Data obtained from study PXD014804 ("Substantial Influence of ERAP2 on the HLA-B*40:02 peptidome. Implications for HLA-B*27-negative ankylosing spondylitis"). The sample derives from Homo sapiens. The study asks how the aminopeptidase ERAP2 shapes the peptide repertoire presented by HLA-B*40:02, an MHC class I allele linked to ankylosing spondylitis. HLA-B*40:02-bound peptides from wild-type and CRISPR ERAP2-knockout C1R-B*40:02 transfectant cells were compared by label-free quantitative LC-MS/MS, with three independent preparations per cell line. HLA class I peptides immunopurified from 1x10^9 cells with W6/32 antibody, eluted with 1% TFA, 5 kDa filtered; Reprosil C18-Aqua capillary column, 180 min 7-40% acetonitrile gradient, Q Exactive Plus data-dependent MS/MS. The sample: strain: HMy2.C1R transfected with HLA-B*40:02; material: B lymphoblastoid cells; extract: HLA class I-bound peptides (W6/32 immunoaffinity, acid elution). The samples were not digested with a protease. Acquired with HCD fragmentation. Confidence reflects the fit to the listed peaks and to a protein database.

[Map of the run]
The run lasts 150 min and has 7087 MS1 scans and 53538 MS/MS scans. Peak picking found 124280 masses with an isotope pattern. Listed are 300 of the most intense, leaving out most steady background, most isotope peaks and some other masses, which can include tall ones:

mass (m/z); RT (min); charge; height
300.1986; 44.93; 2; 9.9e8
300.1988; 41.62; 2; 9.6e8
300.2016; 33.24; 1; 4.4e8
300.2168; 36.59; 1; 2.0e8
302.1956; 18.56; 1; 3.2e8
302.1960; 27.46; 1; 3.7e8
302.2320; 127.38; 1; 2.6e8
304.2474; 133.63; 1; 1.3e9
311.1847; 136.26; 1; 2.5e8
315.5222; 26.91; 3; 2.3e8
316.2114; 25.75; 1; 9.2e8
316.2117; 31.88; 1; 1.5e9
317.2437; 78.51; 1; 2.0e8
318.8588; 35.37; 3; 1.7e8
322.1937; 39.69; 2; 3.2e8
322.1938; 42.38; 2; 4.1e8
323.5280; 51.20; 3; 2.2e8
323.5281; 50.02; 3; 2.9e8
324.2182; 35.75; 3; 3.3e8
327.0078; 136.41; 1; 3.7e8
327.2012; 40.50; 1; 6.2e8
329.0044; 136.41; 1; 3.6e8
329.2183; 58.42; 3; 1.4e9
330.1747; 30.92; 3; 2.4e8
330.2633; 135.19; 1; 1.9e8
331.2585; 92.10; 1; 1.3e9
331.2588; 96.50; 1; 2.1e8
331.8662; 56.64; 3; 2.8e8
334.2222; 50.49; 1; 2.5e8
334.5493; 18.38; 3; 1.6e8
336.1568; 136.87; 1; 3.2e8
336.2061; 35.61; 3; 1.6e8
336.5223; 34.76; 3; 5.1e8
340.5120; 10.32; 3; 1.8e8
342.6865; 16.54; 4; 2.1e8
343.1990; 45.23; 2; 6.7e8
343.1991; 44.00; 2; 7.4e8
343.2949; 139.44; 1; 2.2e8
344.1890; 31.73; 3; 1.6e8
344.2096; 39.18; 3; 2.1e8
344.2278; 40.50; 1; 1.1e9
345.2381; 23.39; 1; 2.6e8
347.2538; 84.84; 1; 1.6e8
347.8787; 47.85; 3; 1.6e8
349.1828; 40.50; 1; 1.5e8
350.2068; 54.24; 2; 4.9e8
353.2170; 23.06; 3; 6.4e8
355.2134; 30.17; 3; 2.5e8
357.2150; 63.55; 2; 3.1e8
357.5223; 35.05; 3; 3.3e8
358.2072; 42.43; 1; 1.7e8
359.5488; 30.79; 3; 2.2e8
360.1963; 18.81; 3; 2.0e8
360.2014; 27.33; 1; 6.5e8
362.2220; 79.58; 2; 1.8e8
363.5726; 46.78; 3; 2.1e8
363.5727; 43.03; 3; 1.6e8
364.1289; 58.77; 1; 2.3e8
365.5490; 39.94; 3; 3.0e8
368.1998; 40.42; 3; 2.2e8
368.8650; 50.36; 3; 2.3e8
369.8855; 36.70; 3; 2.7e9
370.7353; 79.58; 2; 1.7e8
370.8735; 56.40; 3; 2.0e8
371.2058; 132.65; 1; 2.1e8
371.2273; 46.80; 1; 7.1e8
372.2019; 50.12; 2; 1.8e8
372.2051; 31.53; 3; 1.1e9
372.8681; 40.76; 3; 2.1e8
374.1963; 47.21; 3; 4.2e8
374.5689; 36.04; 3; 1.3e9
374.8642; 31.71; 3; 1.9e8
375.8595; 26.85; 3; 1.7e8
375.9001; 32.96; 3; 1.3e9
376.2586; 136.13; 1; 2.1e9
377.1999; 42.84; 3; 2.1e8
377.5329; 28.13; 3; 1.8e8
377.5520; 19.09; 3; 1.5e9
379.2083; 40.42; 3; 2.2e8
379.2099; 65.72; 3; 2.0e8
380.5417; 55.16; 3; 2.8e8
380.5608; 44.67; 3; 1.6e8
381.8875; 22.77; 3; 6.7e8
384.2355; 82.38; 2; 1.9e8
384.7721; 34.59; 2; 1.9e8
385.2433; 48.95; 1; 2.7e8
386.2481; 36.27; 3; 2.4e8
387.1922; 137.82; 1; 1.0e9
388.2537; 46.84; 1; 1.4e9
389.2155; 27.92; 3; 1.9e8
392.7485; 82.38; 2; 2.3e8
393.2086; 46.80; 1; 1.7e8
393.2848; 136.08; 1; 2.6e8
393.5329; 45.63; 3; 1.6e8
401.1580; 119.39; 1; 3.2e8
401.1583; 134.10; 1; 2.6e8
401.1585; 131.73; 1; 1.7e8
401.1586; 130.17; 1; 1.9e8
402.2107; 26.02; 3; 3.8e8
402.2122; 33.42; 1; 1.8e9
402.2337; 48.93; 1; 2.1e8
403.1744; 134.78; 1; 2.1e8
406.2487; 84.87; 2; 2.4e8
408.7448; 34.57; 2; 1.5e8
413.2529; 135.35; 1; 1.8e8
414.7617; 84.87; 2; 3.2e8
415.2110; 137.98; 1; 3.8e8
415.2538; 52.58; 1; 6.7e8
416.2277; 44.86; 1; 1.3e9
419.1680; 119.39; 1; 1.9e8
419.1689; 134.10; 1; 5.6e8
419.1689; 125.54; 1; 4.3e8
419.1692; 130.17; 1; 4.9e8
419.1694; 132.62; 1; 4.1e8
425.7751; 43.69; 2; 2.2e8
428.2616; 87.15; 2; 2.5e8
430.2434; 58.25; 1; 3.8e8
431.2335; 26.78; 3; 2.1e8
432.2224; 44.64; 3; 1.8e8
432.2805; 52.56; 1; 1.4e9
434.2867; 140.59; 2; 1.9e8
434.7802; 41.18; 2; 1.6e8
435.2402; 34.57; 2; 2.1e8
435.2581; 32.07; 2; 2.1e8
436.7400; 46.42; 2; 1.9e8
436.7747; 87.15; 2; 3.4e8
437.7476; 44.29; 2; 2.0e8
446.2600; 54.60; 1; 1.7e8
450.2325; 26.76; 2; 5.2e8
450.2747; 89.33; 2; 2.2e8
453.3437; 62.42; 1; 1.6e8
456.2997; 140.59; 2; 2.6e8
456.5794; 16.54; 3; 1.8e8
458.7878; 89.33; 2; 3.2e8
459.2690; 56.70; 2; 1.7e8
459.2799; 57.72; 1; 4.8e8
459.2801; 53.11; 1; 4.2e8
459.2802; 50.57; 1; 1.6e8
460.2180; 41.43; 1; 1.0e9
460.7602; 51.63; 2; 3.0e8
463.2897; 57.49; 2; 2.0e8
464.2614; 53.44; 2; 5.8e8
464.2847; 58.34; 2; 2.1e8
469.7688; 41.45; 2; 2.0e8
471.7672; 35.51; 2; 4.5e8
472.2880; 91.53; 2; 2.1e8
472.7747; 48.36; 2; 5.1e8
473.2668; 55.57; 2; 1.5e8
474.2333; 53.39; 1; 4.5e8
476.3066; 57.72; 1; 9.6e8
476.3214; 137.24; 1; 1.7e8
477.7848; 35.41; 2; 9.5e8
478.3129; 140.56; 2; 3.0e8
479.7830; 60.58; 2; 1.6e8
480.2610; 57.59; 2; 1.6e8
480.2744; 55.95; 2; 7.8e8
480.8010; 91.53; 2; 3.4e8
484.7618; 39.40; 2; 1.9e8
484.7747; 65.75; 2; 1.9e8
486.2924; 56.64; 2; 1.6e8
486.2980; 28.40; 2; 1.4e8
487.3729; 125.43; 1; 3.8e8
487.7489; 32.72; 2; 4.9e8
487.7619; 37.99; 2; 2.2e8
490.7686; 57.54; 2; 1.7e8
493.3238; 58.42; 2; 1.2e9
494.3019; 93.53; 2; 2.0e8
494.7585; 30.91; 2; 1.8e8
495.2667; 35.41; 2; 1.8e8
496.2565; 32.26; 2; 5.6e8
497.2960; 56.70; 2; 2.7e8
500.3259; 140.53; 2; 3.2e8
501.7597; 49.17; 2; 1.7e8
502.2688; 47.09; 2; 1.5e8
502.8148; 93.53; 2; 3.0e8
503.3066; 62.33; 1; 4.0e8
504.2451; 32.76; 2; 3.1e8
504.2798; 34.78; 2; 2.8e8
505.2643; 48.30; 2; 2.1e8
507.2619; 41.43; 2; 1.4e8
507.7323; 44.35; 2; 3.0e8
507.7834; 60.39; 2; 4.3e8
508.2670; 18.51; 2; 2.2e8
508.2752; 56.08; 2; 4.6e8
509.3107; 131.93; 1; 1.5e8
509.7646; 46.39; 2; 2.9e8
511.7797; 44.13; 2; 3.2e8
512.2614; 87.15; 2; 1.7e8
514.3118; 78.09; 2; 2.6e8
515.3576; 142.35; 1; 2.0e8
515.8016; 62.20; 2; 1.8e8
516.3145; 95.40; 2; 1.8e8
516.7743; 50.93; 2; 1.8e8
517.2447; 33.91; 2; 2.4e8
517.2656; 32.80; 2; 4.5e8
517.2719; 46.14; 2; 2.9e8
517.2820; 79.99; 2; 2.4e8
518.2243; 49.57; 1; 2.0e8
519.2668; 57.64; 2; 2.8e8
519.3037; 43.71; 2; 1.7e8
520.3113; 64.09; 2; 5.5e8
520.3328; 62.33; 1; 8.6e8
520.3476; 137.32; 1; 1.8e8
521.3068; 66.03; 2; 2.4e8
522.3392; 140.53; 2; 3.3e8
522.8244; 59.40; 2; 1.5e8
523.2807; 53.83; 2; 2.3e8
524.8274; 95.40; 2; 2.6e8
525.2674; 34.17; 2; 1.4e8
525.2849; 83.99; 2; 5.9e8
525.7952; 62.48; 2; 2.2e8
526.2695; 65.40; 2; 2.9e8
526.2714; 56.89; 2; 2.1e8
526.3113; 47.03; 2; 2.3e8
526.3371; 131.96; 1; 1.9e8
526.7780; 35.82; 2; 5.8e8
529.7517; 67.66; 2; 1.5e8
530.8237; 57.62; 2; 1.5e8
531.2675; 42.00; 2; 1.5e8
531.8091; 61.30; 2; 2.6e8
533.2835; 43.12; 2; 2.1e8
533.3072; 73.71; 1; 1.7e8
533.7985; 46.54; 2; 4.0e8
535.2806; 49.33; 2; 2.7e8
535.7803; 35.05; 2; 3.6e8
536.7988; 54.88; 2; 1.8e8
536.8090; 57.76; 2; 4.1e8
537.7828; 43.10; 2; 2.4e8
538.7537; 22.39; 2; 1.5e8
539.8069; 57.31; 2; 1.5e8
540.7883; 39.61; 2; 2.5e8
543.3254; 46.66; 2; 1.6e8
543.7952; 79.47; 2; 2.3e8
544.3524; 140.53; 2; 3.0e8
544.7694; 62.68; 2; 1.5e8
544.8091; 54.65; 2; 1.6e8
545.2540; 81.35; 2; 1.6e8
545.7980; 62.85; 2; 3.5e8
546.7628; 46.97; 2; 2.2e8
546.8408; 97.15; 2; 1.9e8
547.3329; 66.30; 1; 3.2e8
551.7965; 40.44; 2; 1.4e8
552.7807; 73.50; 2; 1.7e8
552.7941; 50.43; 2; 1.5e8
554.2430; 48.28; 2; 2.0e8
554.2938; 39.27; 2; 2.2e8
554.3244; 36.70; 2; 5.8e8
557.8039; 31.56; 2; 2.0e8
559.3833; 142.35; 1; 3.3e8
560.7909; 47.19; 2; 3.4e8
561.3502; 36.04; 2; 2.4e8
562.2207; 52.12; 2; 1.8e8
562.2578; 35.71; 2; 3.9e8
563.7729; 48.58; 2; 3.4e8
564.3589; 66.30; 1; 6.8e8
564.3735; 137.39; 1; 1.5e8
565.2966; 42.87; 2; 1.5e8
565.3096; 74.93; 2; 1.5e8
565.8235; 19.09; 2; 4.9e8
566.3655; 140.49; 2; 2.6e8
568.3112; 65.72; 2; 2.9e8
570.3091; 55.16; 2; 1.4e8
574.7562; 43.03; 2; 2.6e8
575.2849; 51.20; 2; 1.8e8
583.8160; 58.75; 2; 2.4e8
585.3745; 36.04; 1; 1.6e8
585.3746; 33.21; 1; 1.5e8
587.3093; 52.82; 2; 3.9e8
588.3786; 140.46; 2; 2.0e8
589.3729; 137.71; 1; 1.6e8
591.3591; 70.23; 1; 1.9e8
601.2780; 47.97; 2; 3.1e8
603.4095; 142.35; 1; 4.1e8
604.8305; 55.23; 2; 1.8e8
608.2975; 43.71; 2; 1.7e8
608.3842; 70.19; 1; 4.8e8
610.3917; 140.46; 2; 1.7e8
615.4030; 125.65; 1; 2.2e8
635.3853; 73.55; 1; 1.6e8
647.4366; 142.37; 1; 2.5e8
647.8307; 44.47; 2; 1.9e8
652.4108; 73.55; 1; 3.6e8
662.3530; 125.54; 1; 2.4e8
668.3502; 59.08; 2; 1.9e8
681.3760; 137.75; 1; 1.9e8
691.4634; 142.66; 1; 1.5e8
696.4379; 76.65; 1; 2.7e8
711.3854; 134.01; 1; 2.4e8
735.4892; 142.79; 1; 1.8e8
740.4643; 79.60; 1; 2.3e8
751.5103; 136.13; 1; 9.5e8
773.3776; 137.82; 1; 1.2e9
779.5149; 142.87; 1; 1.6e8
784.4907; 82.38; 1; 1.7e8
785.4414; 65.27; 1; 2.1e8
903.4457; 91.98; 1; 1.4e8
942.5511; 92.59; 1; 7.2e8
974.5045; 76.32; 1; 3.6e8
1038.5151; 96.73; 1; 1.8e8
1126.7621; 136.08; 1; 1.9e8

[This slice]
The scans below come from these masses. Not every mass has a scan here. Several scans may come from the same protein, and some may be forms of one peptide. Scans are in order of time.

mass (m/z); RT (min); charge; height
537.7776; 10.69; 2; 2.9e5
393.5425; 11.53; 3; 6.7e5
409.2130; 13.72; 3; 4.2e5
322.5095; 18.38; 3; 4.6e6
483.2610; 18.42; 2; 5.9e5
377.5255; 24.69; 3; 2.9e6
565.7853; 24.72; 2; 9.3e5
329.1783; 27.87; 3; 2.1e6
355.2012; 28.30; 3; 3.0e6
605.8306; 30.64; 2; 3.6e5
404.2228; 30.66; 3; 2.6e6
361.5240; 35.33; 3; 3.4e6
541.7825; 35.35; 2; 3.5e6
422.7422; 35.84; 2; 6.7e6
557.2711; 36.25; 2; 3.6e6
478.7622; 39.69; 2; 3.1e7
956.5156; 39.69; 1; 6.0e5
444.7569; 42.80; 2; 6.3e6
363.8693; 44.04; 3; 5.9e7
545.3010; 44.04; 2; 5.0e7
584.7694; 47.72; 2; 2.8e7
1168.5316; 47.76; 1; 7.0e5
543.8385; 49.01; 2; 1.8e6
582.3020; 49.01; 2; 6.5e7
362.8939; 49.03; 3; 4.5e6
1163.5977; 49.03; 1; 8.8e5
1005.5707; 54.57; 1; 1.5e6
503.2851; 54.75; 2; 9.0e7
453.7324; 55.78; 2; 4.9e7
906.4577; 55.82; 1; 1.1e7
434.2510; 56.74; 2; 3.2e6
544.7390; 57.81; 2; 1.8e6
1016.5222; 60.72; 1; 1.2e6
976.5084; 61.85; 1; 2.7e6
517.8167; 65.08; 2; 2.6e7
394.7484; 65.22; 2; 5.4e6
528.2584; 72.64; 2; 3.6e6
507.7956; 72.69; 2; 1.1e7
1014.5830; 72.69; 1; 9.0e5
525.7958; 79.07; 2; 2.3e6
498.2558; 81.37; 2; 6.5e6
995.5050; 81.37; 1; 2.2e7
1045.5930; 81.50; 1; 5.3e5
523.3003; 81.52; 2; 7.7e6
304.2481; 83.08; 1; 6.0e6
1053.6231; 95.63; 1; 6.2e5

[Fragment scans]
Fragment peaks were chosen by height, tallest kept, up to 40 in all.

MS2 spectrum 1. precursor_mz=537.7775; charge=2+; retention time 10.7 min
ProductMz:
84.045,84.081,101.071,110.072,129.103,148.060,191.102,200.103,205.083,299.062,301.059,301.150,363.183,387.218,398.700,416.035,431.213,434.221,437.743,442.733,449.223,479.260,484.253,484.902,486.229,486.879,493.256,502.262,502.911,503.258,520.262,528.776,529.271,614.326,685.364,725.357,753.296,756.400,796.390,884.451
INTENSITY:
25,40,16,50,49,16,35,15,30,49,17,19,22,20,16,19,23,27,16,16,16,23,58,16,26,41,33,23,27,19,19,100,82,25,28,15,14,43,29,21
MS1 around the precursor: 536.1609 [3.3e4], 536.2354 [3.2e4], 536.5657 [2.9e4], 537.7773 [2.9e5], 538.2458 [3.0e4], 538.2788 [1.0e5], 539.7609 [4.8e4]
Shortlist:
1. REAEKAAQTA, 90%
Fragment annotation: 84.045 imm(E-18) | 84.081 imm(K-17) | 101.071 imm(Q) | 191.102 y2 | 200.103 int(AQ) | 301.150 y3-18 | 434.221 b8-17(2+) | 442.733 b8(2+) | 484.253 b9-18(2+) | 486.229 b4 | 493.256 b9(2+) | 528.776 parent-18(2+) | 529.271 parent-17(2+) | 614.326 b5 | 685.364 b6 | 756.400 b7 | 884.451 b8

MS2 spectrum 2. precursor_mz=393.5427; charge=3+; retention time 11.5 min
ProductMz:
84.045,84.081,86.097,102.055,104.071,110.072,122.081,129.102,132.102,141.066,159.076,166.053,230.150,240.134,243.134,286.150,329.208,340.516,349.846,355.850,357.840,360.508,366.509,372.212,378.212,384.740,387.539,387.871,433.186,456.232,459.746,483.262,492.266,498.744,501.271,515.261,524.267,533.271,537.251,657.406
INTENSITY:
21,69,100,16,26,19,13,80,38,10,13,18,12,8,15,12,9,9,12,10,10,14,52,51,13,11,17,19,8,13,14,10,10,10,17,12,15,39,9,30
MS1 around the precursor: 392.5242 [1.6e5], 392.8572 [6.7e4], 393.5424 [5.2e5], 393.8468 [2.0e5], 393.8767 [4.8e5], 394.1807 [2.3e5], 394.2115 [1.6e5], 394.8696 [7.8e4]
Shortlist:
1. REM[Oxidation]QKTKEL, 90%
Fragment annotation: 84.045 imm(E-18) | 84.081 imm(K-17) | 86.097 imm(L/I) | 102.055 imm(E) | 132.102 y1 | 243.134 y2-18 | 286.150 b2 | 372.212 y3-17 | 387.539 parent-18(3+) | 387.871 parent-17(3+) | 433.186 b3 | 459.746 b7(2+) | 515.261 b8-18(2+) | 524.267 b8(2+)

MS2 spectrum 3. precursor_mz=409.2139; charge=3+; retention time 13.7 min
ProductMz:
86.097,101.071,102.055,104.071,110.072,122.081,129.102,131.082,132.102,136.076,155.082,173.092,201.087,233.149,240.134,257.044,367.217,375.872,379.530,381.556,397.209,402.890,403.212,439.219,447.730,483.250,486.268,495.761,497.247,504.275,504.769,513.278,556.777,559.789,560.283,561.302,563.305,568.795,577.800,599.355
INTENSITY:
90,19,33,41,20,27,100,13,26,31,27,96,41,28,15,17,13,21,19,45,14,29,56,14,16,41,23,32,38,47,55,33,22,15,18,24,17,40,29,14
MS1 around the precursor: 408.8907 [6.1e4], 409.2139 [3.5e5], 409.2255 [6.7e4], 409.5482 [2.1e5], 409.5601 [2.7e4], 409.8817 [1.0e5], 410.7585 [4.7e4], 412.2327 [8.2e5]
Shortlist:
1. AEQKDRQHTL, 90%
Fragment annotation: 86.097 imm(L/I) | 101.071 imm(Q) | 102.055 imm(E) | 110.072 imm(H) | 132.102 y1 | 173.092 a2 | 201.087 b2 | 233.149 y2 | 403.212 parent-18(3+) | 497.247 b8(2+) | 504.275 y8-18(2+) | 504.769 y8-17(2+) | 513.278 y8(2+) | 568.795 y9-18(2+) | 577.800 y9(2+)

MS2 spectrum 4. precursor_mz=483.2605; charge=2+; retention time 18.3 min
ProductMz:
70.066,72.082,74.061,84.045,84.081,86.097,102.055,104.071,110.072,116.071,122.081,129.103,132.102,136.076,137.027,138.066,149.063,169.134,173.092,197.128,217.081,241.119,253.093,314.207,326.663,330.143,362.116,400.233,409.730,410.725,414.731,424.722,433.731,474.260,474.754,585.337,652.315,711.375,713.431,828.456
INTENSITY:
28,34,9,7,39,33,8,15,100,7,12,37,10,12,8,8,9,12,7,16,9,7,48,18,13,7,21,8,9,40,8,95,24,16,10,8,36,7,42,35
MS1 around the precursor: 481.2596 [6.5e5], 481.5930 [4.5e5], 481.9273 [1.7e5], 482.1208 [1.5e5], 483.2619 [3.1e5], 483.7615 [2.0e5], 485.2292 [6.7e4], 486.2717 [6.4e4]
Shortlist:
1. HDKRDPVV, 99%
Fragment annotation: 70.066 imm(P) | 72.082 imm(V) | 84.081 imm(K-17) | 110.072 imm(H) | 169.134 int(PV-28) | 197.128 int(PV) | 253.093 b2 | 314.207 y3 | 326.663 b5(2+) | 400.233 int(DKR) | 414.731 y7(2+) | 424.722 b7(2+) | 474.260 parent-18(2+) | 474.754 parent-17(2+) | 585.337 y5 | 652.315 b5 | 713.431 y6 | 828.456 y7

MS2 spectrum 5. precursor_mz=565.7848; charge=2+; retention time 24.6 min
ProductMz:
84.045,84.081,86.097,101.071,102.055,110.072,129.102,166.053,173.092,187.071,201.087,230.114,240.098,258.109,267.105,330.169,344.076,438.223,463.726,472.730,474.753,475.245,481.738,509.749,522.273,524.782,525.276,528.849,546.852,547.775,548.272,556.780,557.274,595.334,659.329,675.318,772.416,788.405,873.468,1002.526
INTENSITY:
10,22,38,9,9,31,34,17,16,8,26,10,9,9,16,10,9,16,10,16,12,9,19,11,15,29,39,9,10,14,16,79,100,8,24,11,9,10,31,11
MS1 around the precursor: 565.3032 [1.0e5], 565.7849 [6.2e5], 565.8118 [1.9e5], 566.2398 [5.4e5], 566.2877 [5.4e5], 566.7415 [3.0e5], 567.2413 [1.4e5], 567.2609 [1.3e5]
Shortlist:
1. QETLHRVTM[Oxidation], 99%
Fragment annotation: 84.045 imm(E-18) | 86.097 imm(L/I) | 101.071 a1 | 102.055 imm(E) | 110.072 imm(H) | 166.053 y1 | 230.114 a2 | 240.098 b2-18 | 258.109 b2 | 267.105 y2 | 330.169 y5(2+) | 474.753 b8-17(2+) | 522.273 y4 | 556.780 parent-18(2+) | 557.274 parent-17(2+) | 595.334 y5-64 | 659.329 y5 | 772.416 y6 | 873.468 y7

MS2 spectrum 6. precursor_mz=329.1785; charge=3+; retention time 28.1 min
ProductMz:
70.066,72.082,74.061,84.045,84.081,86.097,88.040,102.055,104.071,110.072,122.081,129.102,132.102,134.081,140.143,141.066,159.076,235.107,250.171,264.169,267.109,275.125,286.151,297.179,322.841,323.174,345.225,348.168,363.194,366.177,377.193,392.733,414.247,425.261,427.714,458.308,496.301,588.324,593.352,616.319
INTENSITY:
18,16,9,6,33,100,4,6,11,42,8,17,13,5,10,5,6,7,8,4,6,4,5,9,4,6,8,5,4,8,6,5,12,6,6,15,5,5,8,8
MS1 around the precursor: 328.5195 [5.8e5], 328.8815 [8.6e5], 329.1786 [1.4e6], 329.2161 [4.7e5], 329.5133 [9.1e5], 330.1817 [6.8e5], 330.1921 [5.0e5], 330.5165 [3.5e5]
Shortlist:
1. HEVLHHTL, 99%
Fragment annotation: 72.082 imm(V) | 74.061 imm(T) | 84.045 imm(E-18) | 86.097 imm(L/I) | 102.055 imm(E) | 110.072 imm(H) | 132.102 y1 | 267.109 b2 | 275.125 int(HH) | 323.174 parent-18(3+) | 348.168 b3-18 | 366.177 b3 | 377.193 b6(2+) | 427.714 b7(2+) | 588.324 a5 | 616.319 b5

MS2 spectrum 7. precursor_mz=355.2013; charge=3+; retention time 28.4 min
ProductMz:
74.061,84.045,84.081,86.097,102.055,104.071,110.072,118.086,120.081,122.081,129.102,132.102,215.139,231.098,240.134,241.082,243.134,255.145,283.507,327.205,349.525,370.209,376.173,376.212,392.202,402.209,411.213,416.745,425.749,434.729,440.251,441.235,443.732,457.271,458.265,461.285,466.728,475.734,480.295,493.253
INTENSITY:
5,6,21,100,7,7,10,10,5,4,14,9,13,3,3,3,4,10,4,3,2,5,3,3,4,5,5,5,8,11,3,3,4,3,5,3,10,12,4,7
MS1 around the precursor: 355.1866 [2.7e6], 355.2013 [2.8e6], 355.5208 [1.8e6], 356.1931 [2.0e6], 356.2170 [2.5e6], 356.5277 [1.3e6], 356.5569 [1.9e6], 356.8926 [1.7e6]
Shortlist:
1. KEISITHHV, 99%
Fragment annotation: 74.061 imm(T) | 84.045 imm(E-18) | 84.081 imm(K-17) | 86.097 imm(L/I) | 102.055 imm(E) | 110.072 imm(H) | 118.086 y1 | 215.139 int(IT) | 240.134 b2-18 | 243.134 int(EI) | 255.145 y2 | 349.525 parent-17(3+) | 376.173 int(THH) | 392.202 y3 | 440.251 b4-18 | 441.235 b4-17 | 458.265 b4 | 493.253 y4

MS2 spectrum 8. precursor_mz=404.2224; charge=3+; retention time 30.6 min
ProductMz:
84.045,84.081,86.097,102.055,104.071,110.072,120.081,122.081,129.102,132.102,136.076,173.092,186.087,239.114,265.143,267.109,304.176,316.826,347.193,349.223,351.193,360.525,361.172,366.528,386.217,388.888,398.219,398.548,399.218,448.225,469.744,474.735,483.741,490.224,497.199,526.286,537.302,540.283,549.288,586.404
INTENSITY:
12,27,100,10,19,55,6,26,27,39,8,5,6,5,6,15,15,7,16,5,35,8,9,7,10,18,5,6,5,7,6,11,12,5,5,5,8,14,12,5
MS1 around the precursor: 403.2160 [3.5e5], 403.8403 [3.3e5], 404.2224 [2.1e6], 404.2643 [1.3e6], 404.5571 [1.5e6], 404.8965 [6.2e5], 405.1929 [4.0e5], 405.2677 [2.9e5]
Shortlist:
1. HETEQKRLGL, 99%
Fragment annotation: 84.045 imm(E-18) | 84.081 imm(K-17) | 86.097 imm(L/I) | 102.055 imm(E) | 110.072 imm(H) | 132.102 y1 | 239.114 a2 | 267.109 b2 | 349.223 y6-17(2+) | 398.219 parent-18(3+) | 398.548 parent-17(3+) | 497.199 b4 | 537.302 y9(2+) | 540.283 b9(2+) | 586.404 y5

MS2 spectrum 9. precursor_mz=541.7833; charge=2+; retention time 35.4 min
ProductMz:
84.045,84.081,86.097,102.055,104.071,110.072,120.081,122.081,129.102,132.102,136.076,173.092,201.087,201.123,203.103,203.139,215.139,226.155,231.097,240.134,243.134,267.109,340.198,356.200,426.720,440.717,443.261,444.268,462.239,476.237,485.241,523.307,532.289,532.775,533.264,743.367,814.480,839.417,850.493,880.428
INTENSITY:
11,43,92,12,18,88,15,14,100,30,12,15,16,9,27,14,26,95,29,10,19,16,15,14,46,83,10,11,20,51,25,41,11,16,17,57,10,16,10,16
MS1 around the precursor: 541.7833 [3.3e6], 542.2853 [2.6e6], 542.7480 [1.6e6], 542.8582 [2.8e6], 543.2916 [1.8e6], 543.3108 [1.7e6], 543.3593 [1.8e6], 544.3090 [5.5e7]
Shortlist:
1. TEDRIQHAL, 99%
Fragment annotation: 84.045 imm(E-18) | 86.097 imm(L/I) | 102.055 imm(E) | 110.072 imm(H) | 132.102 y1 | 203.103 a2 | 203.139 y2 | 231.097 b2 | 340.198 y3 | 440.717 b7(2+) | 476.237 b8(2+) | 532.775 parent-18(2+) | 533.264 parent-17(2+) | 743.367 b6 | 880.428 b7

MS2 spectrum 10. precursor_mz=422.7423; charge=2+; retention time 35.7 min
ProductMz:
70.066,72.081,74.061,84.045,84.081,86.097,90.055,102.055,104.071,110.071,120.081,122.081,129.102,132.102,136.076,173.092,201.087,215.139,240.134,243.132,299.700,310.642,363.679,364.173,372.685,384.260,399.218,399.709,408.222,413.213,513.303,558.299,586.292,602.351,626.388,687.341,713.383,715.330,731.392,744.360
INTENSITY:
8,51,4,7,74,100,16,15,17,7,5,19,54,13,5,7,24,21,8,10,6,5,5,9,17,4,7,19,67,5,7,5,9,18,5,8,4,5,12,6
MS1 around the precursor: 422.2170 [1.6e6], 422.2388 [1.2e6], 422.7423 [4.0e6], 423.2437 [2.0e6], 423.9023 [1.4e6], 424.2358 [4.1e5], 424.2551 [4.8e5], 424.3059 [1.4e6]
Shortlist:
1. LEKVGVEA, 98%
Fragment annotation: 72.081 imm(V) | 84.045 imm(E-18) | 84.081 imm(K-17) | 86.097 imm(L/I) | 90.055 y1 | 102.055 imm(E) | 201.087 y2-18 | 215.139 a2 | 243.132 b2 | 384.260 int(KVGV) | 602.351 y6 | 626.388 b6 | 713.383 y7-18 | 731.392 y7

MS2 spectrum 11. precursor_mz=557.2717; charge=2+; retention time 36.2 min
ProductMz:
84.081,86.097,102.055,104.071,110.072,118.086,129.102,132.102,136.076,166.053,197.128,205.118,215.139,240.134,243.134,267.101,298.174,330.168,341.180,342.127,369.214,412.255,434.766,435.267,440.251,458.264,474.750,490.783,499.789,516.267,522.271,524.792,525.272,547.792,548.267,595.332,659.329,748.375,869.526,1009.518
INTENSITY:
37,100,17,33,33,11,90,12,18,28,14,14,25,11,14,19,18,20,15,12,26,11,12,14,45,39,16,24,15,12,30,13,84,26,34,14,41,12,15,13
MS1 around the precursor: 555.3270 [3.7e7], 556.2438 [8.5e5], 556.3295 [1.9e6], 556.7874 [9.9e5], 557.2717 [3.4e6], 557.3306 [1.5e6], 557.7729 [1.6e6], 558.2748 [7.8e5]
Against scan 5, this peptide measures about 17.03 Da lighter. The peaks in common include that scan's y1, y2, y4, y5 and y5(2+).
Shortlist:
1. [Gln->pyro-Glu]-QETLHRVTM[Oxidation], 99%
Fragment annotation: 86.097 imm(L/I) | 102.055 imm(E) | 110.072 imm(H) | 166.053 y1 | 267.101 y2 | 330.168 y5(2+) | 342.127 b3 | 474.750 b8(2+) | 522.271 y4 | 525.272 parent-64(2+) | 548.267 parent-18(2+) | 595.332 y5-64 | 659.329 y5 | 748.375 b6

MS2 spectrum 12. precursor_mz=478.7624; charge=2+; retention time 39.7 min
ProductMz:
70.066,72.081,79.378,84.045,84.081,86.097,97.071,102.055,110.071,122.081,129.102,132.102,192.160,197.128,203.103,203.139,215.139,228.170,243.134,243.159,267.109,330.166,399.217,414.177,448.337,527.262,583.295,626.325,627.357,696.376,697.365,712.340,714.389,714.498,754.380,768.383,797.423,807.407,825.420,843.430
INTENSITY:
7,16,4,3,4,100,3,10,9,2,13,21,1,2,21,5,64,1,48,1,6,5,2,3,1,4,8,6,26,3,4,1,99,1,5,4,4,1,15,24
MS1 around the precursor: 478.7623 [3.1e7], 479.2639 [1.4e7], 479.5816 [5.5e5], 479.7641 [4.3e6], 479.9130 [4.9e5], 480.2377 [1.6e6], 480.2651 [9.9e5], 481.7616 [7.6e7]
Shortlist:
1. LESPRGNAL, 99%
Fragment annotation: 70.066 imm(P) | 84.045 imm(E-18) | 86.097 imm(L/I) | 102.055 imm(E) | 132.102 y1 | 203.139 y2 | 215.139 a2 | 243.134 b2 | 330.166 b3 | 627.357 y6 | 696.376 y7-18 | 697.365 y7-17 | 714.389 y7 | 754.380 b7 | 797.423 a8 | 807.407 b8-18 | 825.420 b8 | 843.430 y8

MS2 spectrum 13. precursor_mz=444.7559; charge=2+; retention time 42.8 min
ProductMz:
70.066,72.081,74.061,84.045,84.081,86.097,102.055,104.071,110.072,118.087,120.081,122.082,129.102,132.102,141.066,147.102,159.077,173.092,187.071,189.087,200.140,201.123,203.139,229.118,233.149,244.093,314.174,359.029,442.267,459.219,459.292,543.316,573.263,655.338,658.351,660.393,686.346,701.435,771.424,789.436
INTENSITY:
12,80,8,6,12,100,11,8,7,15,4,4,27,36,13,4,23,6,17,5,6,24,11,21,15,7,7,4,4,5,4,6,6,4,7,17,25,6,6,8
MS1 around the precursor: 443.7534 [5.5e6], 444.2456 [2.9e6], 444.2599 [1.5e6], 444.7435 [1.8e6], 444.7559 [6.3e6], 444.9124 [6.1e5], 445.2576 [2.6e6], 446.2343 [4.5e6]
Shortlist:
1. VEAKITEV, 90%
Fragment annotation: 72.081 imm(V) | 74.061 imm(T) | 84.045 imm(E-18) | 84.081 imm(K-17) | 86.097 imm(L/I) | 102.055 imm(E) | 118.087 y1 | 200.140 int(AK) | 201.123 a2 | 229.118 b2 | 442.267 int(EAKI) | 660.393 y6 | 771.424 b7 | 789.436 y7

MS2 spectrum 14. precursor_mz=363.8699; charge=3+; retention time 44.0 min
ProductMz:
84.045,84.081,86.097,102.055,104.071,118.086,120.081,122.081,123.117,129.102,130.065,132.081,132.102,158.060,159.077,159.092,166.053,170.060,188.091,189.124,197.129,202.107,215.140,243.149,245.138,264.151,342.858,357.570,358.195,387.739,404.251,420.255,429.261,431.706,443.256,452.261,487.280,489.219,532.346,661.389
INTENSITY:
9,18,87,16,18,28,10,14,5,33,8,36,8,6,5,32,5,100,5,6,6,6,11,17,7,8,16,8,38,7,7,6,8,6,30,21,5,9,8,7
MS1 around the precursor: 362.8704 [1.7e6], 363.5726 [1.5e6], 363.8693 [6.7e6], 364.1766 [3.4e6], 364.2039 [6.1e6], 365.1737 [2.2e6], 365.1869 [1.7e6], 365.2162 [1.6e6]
Shortlist:
1. WELEKKSAV, 99%
Fragment annotation: 84.045 imm(E-18) | 84.081 imm(K-17) | 86.097 imm(L/I) | 102.055 imm(E) | 118.086 y1 | 159.092 imm(W) | 189.124 y2 | 358.195 parent-17(3+) | 387.739 y7(2+) | 404.251 y4 | 443.256 y8-18(2+) | 452.261 y8(2+) | 532.346 y5 | 661.389 y6

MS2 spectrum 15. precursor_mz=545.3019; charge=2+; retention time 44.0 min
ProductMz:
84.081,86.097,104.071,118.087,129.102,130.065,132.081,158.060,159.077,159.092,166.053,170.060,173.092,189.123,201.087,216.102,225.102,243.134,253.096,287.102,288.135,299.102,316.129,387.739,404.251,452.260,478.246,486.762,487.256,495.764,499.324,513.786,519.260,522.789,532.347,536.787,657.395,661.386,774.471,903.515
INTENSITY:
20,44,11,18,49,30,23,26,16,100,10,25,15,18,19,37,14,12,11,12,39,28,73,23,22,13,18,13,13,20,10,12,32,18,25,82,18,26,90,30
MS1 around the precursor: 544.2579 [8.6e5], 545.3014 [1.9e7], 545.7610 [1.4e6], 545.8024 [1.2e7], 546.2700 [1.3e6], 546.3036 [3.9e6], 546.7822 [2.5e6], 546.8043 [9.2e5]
Same neutral mass as scan 14, at another charge and at about the same time. Shared peaks include scan 14's y1, y2, y4, y5, y6, y7(2+) and y8(2+).
Shortlist:
1. WELEKKSAV, 99%
Fragment annotation: 84.081 imm(K-17) | 86.097 imm(L/I) | 118.087 y1 | 159.077 int(SA) | 159.092 imm(W) | 189.123 y2 | 243.134 int(EL) | 288.135 a2 | 316.129 b2 | 387.739 y7(2+) | 404.251 y4 | 452.260 y8(2+) | 478.246 b8-17(2+) | 486.762 b8(2+) | 499.324 int(LEKK) | 532.347 y5 | 536.787 parent-17(2+) | 661.386 y6 | 774.471 y7 | 903.515 y8

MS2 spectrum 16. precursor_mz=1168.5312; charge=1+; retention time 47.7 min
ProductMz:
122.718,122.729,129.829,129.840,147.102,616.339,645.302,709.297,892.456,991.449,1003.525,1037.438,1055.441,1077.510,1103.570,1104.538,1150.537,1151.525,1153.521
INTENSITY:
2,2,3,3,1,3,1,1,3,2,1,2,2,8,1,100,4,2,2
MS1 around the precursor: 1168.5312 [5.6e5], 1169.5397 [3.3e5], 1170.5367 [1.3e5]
Shortlist:
1. M[Oxidation]EFERQAEI, 90%
Fragment annotation: 616.339 y5 | 645.302 b5-64 | 709.297 b5 | 892.456 y7 | 1037.438 b8 | 1104.538 parent-64 | 1150.537 parent-18 | 1151.525 parent-17

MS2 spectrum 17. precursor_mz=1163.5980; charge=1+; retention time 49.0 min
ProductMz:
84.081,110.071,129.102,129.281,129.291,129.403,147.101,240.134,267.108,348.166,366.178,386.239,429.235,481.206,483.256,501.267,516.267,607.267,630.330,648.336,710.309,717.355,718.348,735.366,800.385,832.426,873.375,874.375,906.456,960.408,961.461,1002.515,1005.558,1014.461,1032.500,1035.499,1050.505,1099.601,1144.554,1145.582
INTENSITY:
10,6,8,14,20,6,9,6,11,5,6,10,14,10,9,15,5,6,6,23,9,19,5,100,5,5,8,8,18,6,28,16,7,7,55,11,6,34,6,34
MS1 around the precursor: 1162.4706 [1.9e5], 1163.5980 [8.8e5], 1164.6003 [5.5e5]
Shortlist:
1. KEKDFSPEAL, 99%
Fragment annotation: 84.081 imm(K-17) | 386.239 b3 | 429.235 y4 | 501.267 b4 | 516.267 y5 | 630.330 b5-18 | 648.336 b5 | 717.355 b6-18 | 718.348 b6-17 | 735.366 b6 | 832.426 b7 | 906.456 y8 | 961.461 b8 | 1032.500 b9 | 1035.499 y9 | 1145.582 parent-18

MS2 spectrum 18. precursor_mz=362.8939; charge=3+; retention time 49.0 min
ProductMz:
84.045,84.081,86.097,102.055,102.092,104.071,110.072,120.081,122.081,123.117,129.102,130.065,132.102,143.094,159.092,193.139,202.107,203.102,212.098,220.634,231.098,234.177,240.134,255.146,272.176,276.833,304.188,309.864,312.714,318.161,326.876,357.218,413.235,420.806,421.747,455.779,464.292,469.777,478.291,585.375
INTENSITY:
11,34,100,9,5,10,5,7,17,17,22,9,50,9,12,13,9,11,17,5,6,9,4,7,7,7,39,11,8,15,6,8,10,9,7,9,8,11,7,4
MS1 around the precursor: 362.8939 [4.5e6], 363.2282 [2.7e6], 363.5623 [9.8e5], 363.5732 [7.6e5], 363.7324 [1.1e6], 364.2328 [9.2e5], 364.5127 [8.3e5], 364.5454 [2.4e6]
Shortlist:
1. KEKAAKWIL, 90%
Fragment annotation: 84.045 imm(E-18) | 84.081 imm(K-17) | 86.097 imm(L/I) | 102.055 imm(E) | 132.102 y1 | 159.092 imm(W) | 240.134 b2-18 | 357.218 parent-17(3+) | 413.235 b7-17(2+) | 421.747 b7(2+) | 469.777 b8-17(2+) | 478.291 b8(2+)

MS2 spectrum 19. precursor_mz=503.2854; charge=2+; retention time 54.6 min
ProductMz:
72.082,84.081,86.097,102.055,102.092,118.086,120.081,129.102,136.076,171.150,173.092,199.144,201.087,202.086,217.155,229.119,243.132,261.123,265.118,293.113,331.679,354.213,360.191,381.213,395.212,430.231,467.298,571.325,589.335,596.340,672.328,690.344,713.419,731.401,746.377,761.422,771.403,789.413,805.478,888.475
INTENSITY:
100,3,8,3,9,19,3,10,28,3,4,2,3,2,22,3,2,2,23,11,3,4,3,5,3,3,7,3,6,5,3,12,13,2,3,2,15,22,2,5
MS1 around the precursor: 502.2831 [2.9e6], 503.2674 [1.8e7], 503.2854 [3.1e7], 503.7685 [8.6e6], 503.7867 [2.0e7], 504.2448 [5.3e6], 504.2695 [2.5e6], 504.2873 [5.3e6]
Shortlist:
1. AEKTPYVVV, 99%
Fragment annotation: 72.082 imm(V) | 84.081 imm(K-17) | 102.055 imm(E) | 118.086 y1 | 136.076 imm(Y) | 173.092 a2 | 199.144 y2-18 | 201.087 b2 | 217.155 y2 | 261.123 int(PY) | 360.191 int(PYV) | 395.212 b7(2+) | 430.231 b4 | 672.328 b6-18 | 690.344 b6 | 761.422 a7 | 771.403 b7-18 | 789.413 b7 | 805.478 y7 | 888.475 b8

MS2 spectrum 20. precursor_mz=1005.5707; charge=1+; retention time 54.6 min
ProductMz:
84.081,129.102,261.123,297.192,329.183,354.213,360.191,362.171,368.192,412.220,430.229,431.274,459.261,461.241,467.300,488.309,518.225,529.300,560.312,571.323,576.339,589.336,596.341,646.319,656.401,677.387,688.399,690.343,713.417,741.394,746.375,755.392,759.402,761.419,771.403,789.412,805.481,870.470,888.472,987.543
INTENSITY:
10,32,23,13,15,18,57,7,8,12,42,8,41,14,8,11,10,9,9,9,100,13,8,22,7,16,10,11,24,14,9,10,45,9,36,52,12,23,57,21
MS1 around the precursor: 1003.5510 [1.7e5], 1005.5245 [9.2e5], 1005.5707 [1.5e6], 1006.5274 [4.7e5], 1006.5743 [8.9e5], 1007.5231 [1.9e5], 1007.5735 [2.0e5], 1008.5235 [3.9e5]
Same neutral mass as scan 19, in a different charge state and at about the same time. Shared peaks include scan 19's b4, b6, b7, b8 and y7.
Shortlist:
1. AEKTPYVVV, 90%
Fragment annotation: 84.081 imm(K-17) | 261.123 int(PY) | 329.183 b3 | 360.191 int(PYV) | 362.171 int(TPY) | 412.220 b4-18 | 430.229 b4 | 459.261 int(PYVV) | 461.241 int(TPYV) | 576.339 y5 | 677.387 y6 | 690.343 b6 | 761.419 a7 | 771.403 b7-18 | 789.412 b7 | 805.481 y7 | 870.470 b8-18 | 888.472 b8 | 987.543 parent-18
Probable co-eluting peptide: YEGPAKIEV (1+, m/z 1005.53): 488.309 y4 | 518.225 b5 | 646.319 b6 | 656.401 y6 | 713.417 y7 | 759.402 b7

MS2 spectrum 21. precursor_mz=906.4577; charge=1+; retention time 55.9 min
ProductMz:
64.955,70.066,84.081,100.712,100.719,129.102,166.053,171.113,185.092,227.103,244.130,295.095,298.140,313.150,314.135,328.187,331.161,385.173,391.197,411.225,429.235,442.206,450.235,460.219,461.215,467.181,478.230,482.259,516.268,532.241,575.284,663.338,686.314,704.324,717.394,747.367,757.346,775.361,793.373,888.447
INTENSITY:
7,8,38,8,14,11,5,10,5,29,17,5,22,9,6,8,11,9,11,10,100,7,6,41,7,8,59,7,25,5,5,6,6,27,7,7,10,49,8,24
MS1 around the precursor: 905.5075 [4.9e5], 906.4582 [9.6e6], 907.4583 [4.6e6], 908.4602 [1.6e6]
Relative to scan 17, this peptide measures about 257.14 Da lighter. Recurring here: scan 17's y4 and y5. Moved by the same mass: that scan's b4 to 244.130 (b2 here), b5 to 391.197 (b3 here), b6 to 478.230 (b4 here), b7 to 575.284 (b5 here), b8 to 704.324 (b6 here).
Shortlist:
1. KDFSPEAL, 98%
Fragment annotation: 70.066 imm(P) | 84.081 imm(K-17) | 185.092 int(SP) | 227.103 int(PE) | 244.130 b2 | 298.140 int(PEA) | 314.135 int(SPE) | 385.173 int(SPEA) | 391.197 b3 | 411.225 y4-18 | 429.235 y4 | 450.235 a4 | 460.219 b4-18 | 478.230 b4 | 516.268 y5 | 575.284 b5 | 663.338 y6 | 686.314 b6-18 | 704.324 b6 | 747.367 a7 | 757.346 b7-18 | 775.361 b7 | 888.447 parent-18

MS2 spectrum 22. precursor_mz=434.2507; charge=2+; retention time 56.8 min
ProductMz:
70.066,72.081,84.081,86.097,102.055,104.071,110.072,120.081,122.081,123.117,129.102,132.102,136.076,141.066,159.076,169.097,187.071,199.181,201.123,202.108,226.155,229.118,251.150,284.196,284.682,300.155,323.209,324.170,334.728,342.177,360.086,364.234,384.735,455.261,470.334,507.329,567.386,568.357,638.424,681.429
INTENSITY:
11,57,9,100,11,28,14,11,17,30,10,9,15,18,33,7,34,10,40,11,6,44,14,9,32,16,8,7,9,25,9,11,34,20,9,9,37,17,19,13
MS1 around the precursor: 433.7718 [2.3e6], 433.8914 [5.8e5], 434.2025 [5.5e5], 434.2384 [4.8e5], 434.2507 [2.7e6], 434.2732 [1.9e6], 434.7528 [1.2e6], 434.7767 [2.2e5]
Shortlist:
1. GEIILHSV, 98%
Fragment annotation: 72.081 imm(V) | 86.097 imm(L/I) | 102.055 imm(E) | 110.072 imm(H) | 159.076 a2 | 187.071 b2 | 300.155 b3 | 324.170 y3-18 | 342.177 y3 | 364.234 int(ILH) | 455.261 y4 | 681.429 y6

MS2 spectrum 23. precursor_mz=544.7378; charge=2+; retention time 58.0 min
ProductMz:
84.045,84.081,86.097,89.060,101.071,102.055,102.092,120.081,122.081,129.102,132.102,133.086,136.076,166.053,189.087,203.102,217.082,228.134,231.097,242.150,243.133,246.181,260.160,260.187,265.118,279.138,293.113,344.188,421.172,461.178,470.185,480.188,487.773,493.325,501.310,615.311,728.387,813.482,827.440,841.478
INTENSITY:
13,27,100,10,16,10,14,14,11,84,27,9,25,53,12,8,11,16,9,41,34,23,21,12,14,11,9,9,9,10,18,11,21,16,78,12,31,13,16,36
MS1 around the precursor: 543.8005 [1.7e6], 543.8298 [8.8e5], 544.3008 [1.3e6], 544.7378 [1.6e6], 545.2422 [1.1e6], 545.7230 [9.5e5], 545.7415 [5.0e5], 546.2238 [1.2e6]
Shortlist:
1. YEQFQNIM[Oxidation], 95%
Fragment annotation: 84.045 imm(E-18) | 86.097 imm(L/I) | 101.071 imm(Q) | 102.055 imm(E) | 120.081 imm(F) | 136.076 imm(Y) | 166.053 y1 | 265.118 a2 | 279.138 y2 | 293.113 b2 | 421.172 b3

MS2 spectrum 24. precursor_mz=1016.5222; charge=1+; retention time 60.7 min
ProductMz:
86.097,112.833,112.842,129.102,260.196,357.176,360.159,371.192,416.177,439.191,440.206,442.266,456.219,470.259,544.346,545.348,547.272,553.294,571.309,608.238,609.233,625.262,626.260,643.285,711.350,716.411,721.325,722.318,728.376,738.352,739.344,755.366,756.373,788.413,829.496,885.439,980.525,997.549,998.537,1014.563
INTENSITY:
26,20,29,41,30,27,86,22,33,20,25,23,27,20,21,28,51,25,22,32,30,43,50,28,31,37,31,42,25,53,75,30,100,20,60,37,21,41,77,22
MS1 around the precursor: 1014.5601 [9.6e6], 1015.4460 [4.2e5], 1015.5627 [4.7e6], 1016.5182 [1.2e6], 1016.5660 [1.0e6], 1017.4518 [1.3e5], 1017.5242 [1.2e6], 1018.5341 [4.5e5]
Shortlist:
1. VEAGITGQEL, 99%
Fragment annotation: 86.097 imm(L/I) | 357.176 b4 | 371.192 y3-18 | 442.266 a5 | 470.259 b5 | 547.272 y5 | 553.294 b6-18 | 571.309 b6 | 788.413 y8

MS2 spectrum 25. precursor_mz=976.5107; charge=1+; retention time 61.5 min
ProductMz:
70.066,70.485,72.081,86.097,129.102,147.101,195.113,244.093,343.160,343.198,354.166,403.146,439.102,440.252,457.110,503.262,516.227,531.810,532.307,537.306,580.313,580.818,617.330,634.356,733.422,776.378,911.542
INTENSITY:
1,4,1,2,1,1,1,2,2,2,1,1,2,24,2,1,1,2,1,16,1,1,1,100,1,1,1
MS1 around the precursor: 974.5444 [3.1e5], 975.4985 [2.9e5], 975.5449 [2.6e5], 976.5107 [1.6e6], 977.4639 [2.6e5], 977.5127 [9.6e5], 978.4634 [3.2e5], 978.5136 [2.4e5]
Shortlist:
1. NEVPPPPNL, 99%
Fragment annotation: 70.066 imm(P) | 72.081 imm(V) | 86.097 imm(L/I) | 195.113 int(PP) | 244.093 b2 | 343.160 b3 | 343.198 y3 | 440.252 y4 | 503.262 int(PPPPN) | 537.306 y5 | 617.330 y6-17 | 634.356 y6 | 733.422 y7

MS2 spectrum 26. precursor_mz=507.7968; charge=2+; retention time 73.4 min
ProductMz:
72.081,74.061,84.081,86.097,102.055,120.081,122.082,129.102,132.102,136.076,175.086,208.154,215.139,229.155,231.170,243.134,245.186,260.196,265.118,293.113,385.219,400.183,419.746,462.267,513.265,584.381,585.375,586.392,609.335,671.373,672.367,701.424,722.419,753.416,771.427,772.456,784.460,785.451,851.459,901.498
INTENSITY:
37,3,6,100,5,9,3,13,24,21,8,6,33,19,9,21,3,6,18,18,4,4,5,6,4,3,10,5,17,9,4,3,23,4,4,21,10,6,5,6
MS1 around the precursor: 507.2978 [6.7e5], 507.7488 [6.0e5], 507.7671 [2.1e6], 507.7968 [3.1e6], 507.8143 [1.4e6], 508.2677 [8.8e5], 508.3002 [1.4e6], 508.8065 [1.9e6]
Shortlist:
1. LEADVNIKL, 98%
Fragment annotation: 72.081 imm(V) | 84.081 imm(K-17) | 86.097 imm(L/I) | 102.055 imm(E) | 132.102 y1 | 215.139 a2 | 243.134 b2 | 260.196 y2 | 400.183 int(ADVN) | 586.392 y5 | 701.424 y6 | 772.456 y7 | 901.498 y8

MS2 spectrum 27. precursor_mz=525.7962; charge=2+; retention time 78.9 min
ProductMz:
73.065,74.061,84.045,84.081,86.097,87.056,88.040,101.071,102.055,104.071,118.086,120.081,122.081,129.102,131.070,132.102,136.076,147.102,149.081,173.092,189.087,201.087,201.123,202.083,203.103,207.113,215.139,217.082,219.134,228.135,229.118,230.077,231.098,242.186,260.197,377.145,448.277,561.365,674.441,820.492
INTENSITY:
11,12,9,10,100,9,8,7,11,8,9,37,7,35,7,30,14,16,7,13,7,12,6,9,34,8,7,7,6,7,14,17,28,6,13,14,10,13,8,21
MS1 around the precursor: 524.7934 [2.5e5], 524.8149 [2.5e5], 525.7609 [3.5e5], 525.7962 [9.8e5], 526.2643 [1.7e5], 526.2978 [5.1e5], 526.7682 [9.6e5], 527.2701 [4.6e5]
Shortlist:
1. TEFNSLVKL, 85%
2. other, 15%
Fragment annotation: 74.061 a1 | 84.045 imm(E-18) | 84.081 imm(K-17) | 86.097 imm(L/I) | 87.056 imm(N) | 102.055 imm(E) | 120.081 imm(F) | 132.102 y1 | 201.123 int(SL) | 202.083 int(NS) | 203.103 a2 | 231.098 b2 | 242.186 y2-18 | 260.197 y2 | 820.492 y7
Probable co-eluting peptide: NDFLLKTSL (2+, m/z 525.80): 219.134 y2 | 230.077 b2 | 377.145 b3 | 448.277 y4 | 561.365 y5 | 674.441 y6

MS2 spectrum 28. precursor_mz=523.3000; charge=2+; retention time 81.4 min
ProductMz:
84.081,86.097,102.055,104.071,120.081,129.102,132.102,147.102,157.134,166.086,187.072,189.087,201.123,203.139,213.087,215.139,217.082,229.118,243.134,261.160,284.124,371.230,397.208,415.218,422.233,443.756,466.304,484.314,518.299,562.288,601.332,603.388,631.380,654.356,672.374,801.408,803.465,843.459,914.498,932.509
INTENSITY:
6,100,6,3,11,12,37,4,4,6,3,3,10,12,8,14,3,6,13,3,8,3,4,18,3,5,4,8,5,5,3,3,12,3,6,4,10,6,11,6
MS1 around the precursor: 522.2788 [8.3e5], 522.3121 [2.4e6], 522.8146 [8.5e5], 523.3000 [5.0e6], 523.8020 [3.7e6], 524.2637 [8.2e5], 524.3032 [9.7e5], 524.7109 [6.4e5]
Shortlist:
1. IEKLFPDAI, 99%
Fragment annotation: 84.081 imm(K-17) | 86.097 imm(L/I) | 102.055 imm(E) | 120.081 imm(F) | 132.102 y1 | 187.072 int(DA) | 203.139 y2 | 213.087 int(PD) | 215.139 a2 | 243.134 b2 | 261.160 int(LF) | 284.124 int(PDA) | 371.230 b3 | 397.208 y4-18 | 415.218 y4 | 422.233 b7(2+) | 466.304 b4-18 | 484.314 b4 | 518.299 int(EKLF) | 562.288 y5 | 603.388 a5 | 631.380 b5 | 803.465 y7 | 843.459 b7 | 914.498 b8 | 932.509 y8

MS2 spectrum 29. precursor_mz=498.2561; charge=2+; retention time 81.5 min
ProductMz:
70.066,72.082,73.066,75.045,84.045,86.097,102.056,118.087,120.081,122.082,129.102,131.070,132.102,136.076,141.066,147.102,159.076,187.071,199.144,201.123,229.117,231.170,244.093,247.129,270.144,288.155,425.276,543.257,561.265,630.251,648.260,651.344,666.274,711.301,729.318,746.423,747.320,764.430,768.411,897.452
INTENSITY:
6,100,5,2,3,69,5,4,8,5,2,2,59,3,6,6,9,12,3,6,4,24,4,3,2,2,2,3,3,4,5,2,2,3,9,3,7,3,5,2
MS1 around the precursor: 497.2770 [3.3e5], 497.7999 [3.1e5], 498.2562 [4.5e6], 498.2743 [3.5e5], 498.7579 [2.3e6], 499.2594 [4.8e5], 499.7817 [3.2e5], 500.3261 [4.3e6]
Shortlist:
1. GEGSFSTVVL, 99%
Fragment annotation: 72.082 imm(V) | 84.045 imm(E-18) | 86.097 imm(L/I) | 102.056 imm(E) | 120.081 imm(F) | 132.102 y1 | 159.076 a2 | 187.071 b2 | 199.144 int(VV) | 201.123 int(TV) | 231.170 y2 | 244.093 b3 | 270.144 int(STV-18) | 288.155 int(STV) | 648.260 b7-18 | 666.274 b7

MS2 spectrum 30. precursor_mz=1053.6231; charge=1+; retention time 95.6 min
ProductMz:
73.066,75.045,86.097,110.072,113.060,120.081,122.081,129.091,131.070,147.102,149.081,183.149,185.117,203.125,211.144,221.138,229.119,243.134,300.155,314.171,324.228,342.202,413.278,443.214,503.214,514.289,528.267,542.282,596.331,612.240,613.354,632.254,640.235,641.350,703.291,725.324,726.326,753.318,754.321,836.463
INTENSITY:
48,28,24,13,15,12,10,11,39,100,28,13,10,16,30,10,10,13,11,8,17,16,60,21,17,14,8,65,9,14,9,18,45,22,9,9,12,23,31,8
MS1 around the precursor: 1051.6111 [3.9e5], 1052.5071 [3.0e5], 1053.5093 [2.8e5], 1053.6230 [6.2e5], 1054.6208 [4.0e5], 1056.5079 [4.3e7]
Shortlist:
1. AELEVVPIIA, 90%
Fragment annotation: 86.097 imm(L/I) | 314.171 b3 | 324.228 int(PII) | 342.202 int(LEV) | 413.278 y4 | 443.214 b4 | 514.289 a5 | 542.282 b5 | 613.354 a6 | 641.350 b6

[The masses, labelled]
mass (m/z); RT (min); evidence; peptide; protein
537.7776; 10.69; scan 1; REAEKAAQTA; TRIP10
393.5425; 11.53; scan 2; REM[Oxidation]QKTKEL; ITGB3BP
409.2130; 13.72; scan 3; AEQKDRQHTL; APP
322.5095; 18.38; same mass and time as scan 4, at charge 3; HDKRDPVV; VTA1
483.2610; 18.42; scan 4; HDKRDPVV; VTA1
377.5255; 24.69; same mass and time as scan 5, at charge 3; QETLHRVTM[Oxidation]; DNAH17
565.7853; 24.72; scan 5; QETLHRVTM[Oxidation]; DNAH17
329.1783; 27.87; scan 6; HEVLHHTL; EIF2AK4
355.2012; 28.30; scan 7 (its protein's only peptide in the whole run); KEISITHHV; RPS6KA1 (rests on one peptide)
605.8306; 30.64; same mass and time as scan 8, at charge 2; HETEQKRLGL; TMBIM6
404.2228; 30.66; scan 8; HETEQKRLGL; TMBIM6
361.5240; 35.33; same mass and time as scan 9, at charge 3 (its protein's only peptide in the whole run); TEDRIQHAL; PIK3R5 (rests on one peptide)
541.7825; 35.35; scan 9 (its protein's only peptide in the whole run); TEDRIQHAL; PIK3R5 (rests on one peptide)
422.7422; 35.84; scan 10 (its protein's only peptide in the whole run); LEKVGVEA; RPS23 (rests on one peptide)
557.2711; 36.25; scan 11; [Gln->pyro-Glu]-QETLHRVTM[Oxidation]; DNAH17
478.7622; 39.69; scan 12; LESPRGNAL; DNAH17 (or a close relative)
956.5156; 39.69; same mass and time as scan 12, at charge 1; LESPRGNAL; DNAH17 (or a close relative)
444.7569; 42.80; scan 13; VEAKITEV; DNAH17
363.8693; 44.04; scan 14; WELEKKSAV; EIF3H
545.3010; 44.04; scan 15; WELEKKSAV; EIF3H
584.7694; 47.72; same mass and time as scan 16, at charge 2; M[Oxidation]EFERQAEI; CHMP2A
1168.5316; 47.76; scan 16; M[Oxidation]EFERQAEI; CHMP2A
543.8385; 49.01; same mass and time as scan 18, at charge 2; KEKAAKWIL; DNAH17
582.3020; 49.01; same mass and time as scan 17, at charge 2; KEKDFSPEAL; EIF3H
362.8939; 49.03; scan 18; KEKAAKWIL; DNAH17
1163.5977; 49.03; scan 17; KEKDFSPEAL; EIF3H
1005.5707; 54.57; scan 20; AEKTPYVVV; DNAH17
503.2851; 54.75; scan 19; AEKTPYVVV; DNAH17
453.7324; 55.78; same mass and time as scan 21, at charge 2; KDFSPEAL; EIF3H
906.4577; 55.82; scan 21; KDFSPEAL; EIF3H
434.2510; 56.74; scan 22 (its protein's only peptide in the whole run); GEIILHSV; NEDD1 (rests on one peptide)
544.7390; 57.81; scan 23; YEQFQNIM[Oxidation]; SRP54
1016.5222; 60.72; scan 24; VEAGITGQEL; AGPS
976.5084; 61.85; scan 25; NEVPPPPNL; ILF3
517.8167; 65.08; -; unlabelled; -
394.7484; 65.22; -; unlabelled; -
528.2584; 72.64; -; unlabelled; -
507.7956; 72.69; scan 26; LEADVNIKL; SRP54
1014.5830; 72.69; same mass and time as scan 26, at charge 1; LEADVNIKL; SRP54
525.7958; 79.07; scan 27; TEFNSLVKL; EIF2AK4
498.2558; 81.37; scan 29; GEGSFSTVVL; PDPK1 (or a close relative)
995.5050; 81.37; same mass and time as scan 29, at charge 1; GEGSFSTVVL; PDPK1 (or a close relative)
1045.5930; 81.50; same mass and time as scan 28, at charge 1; IEKLFPDAI; BFAR
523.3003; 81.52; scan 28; IEKLFPDAI; BFAR
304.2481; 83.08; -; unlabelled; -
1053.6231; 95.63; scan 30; AELEVVPIIA; TRIP10

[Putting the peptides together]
- Scans 1 and 30: 2 peptides of Cdc42-interacting protein 4 (TRIP10, Q15642). These scans cover residues 146-155 and 237-246 of its 601 residues.
- Scans 5, 11, 12, 13, 18, 19 and 20: 5 peptides of Dynein axonemal heavy chain 17 (DNAH17, Q9UFH2). These scans cover residues 2702-2710, 2790-2798, 3635-3642, 4222-4230 and 4445-4453 of its 4462 residues. 1 of the peptides could also come from a close relative.
- Scans 6 and 27: 2 peptides of eIF-2-alpha kinase GCN2 (EIF2AK4, Q9P2K8). These scans cover residues 345-353 and 1012-1019 of its 1649 residues.
- Scans 14, 15, 17 and 21: 3 peptides of Eukaryotic translation initiation factor 3 subunit H (EIF3H, O15372). These scans cover residues 178-187 and 216-224 of its 352 residues.
- Scans 23 and 26: 2 peptides of Signal recognition particle subunit SRP54 (SRP54, P61011). These scans cover residues 40-48 and 333-340 of its 504 residues.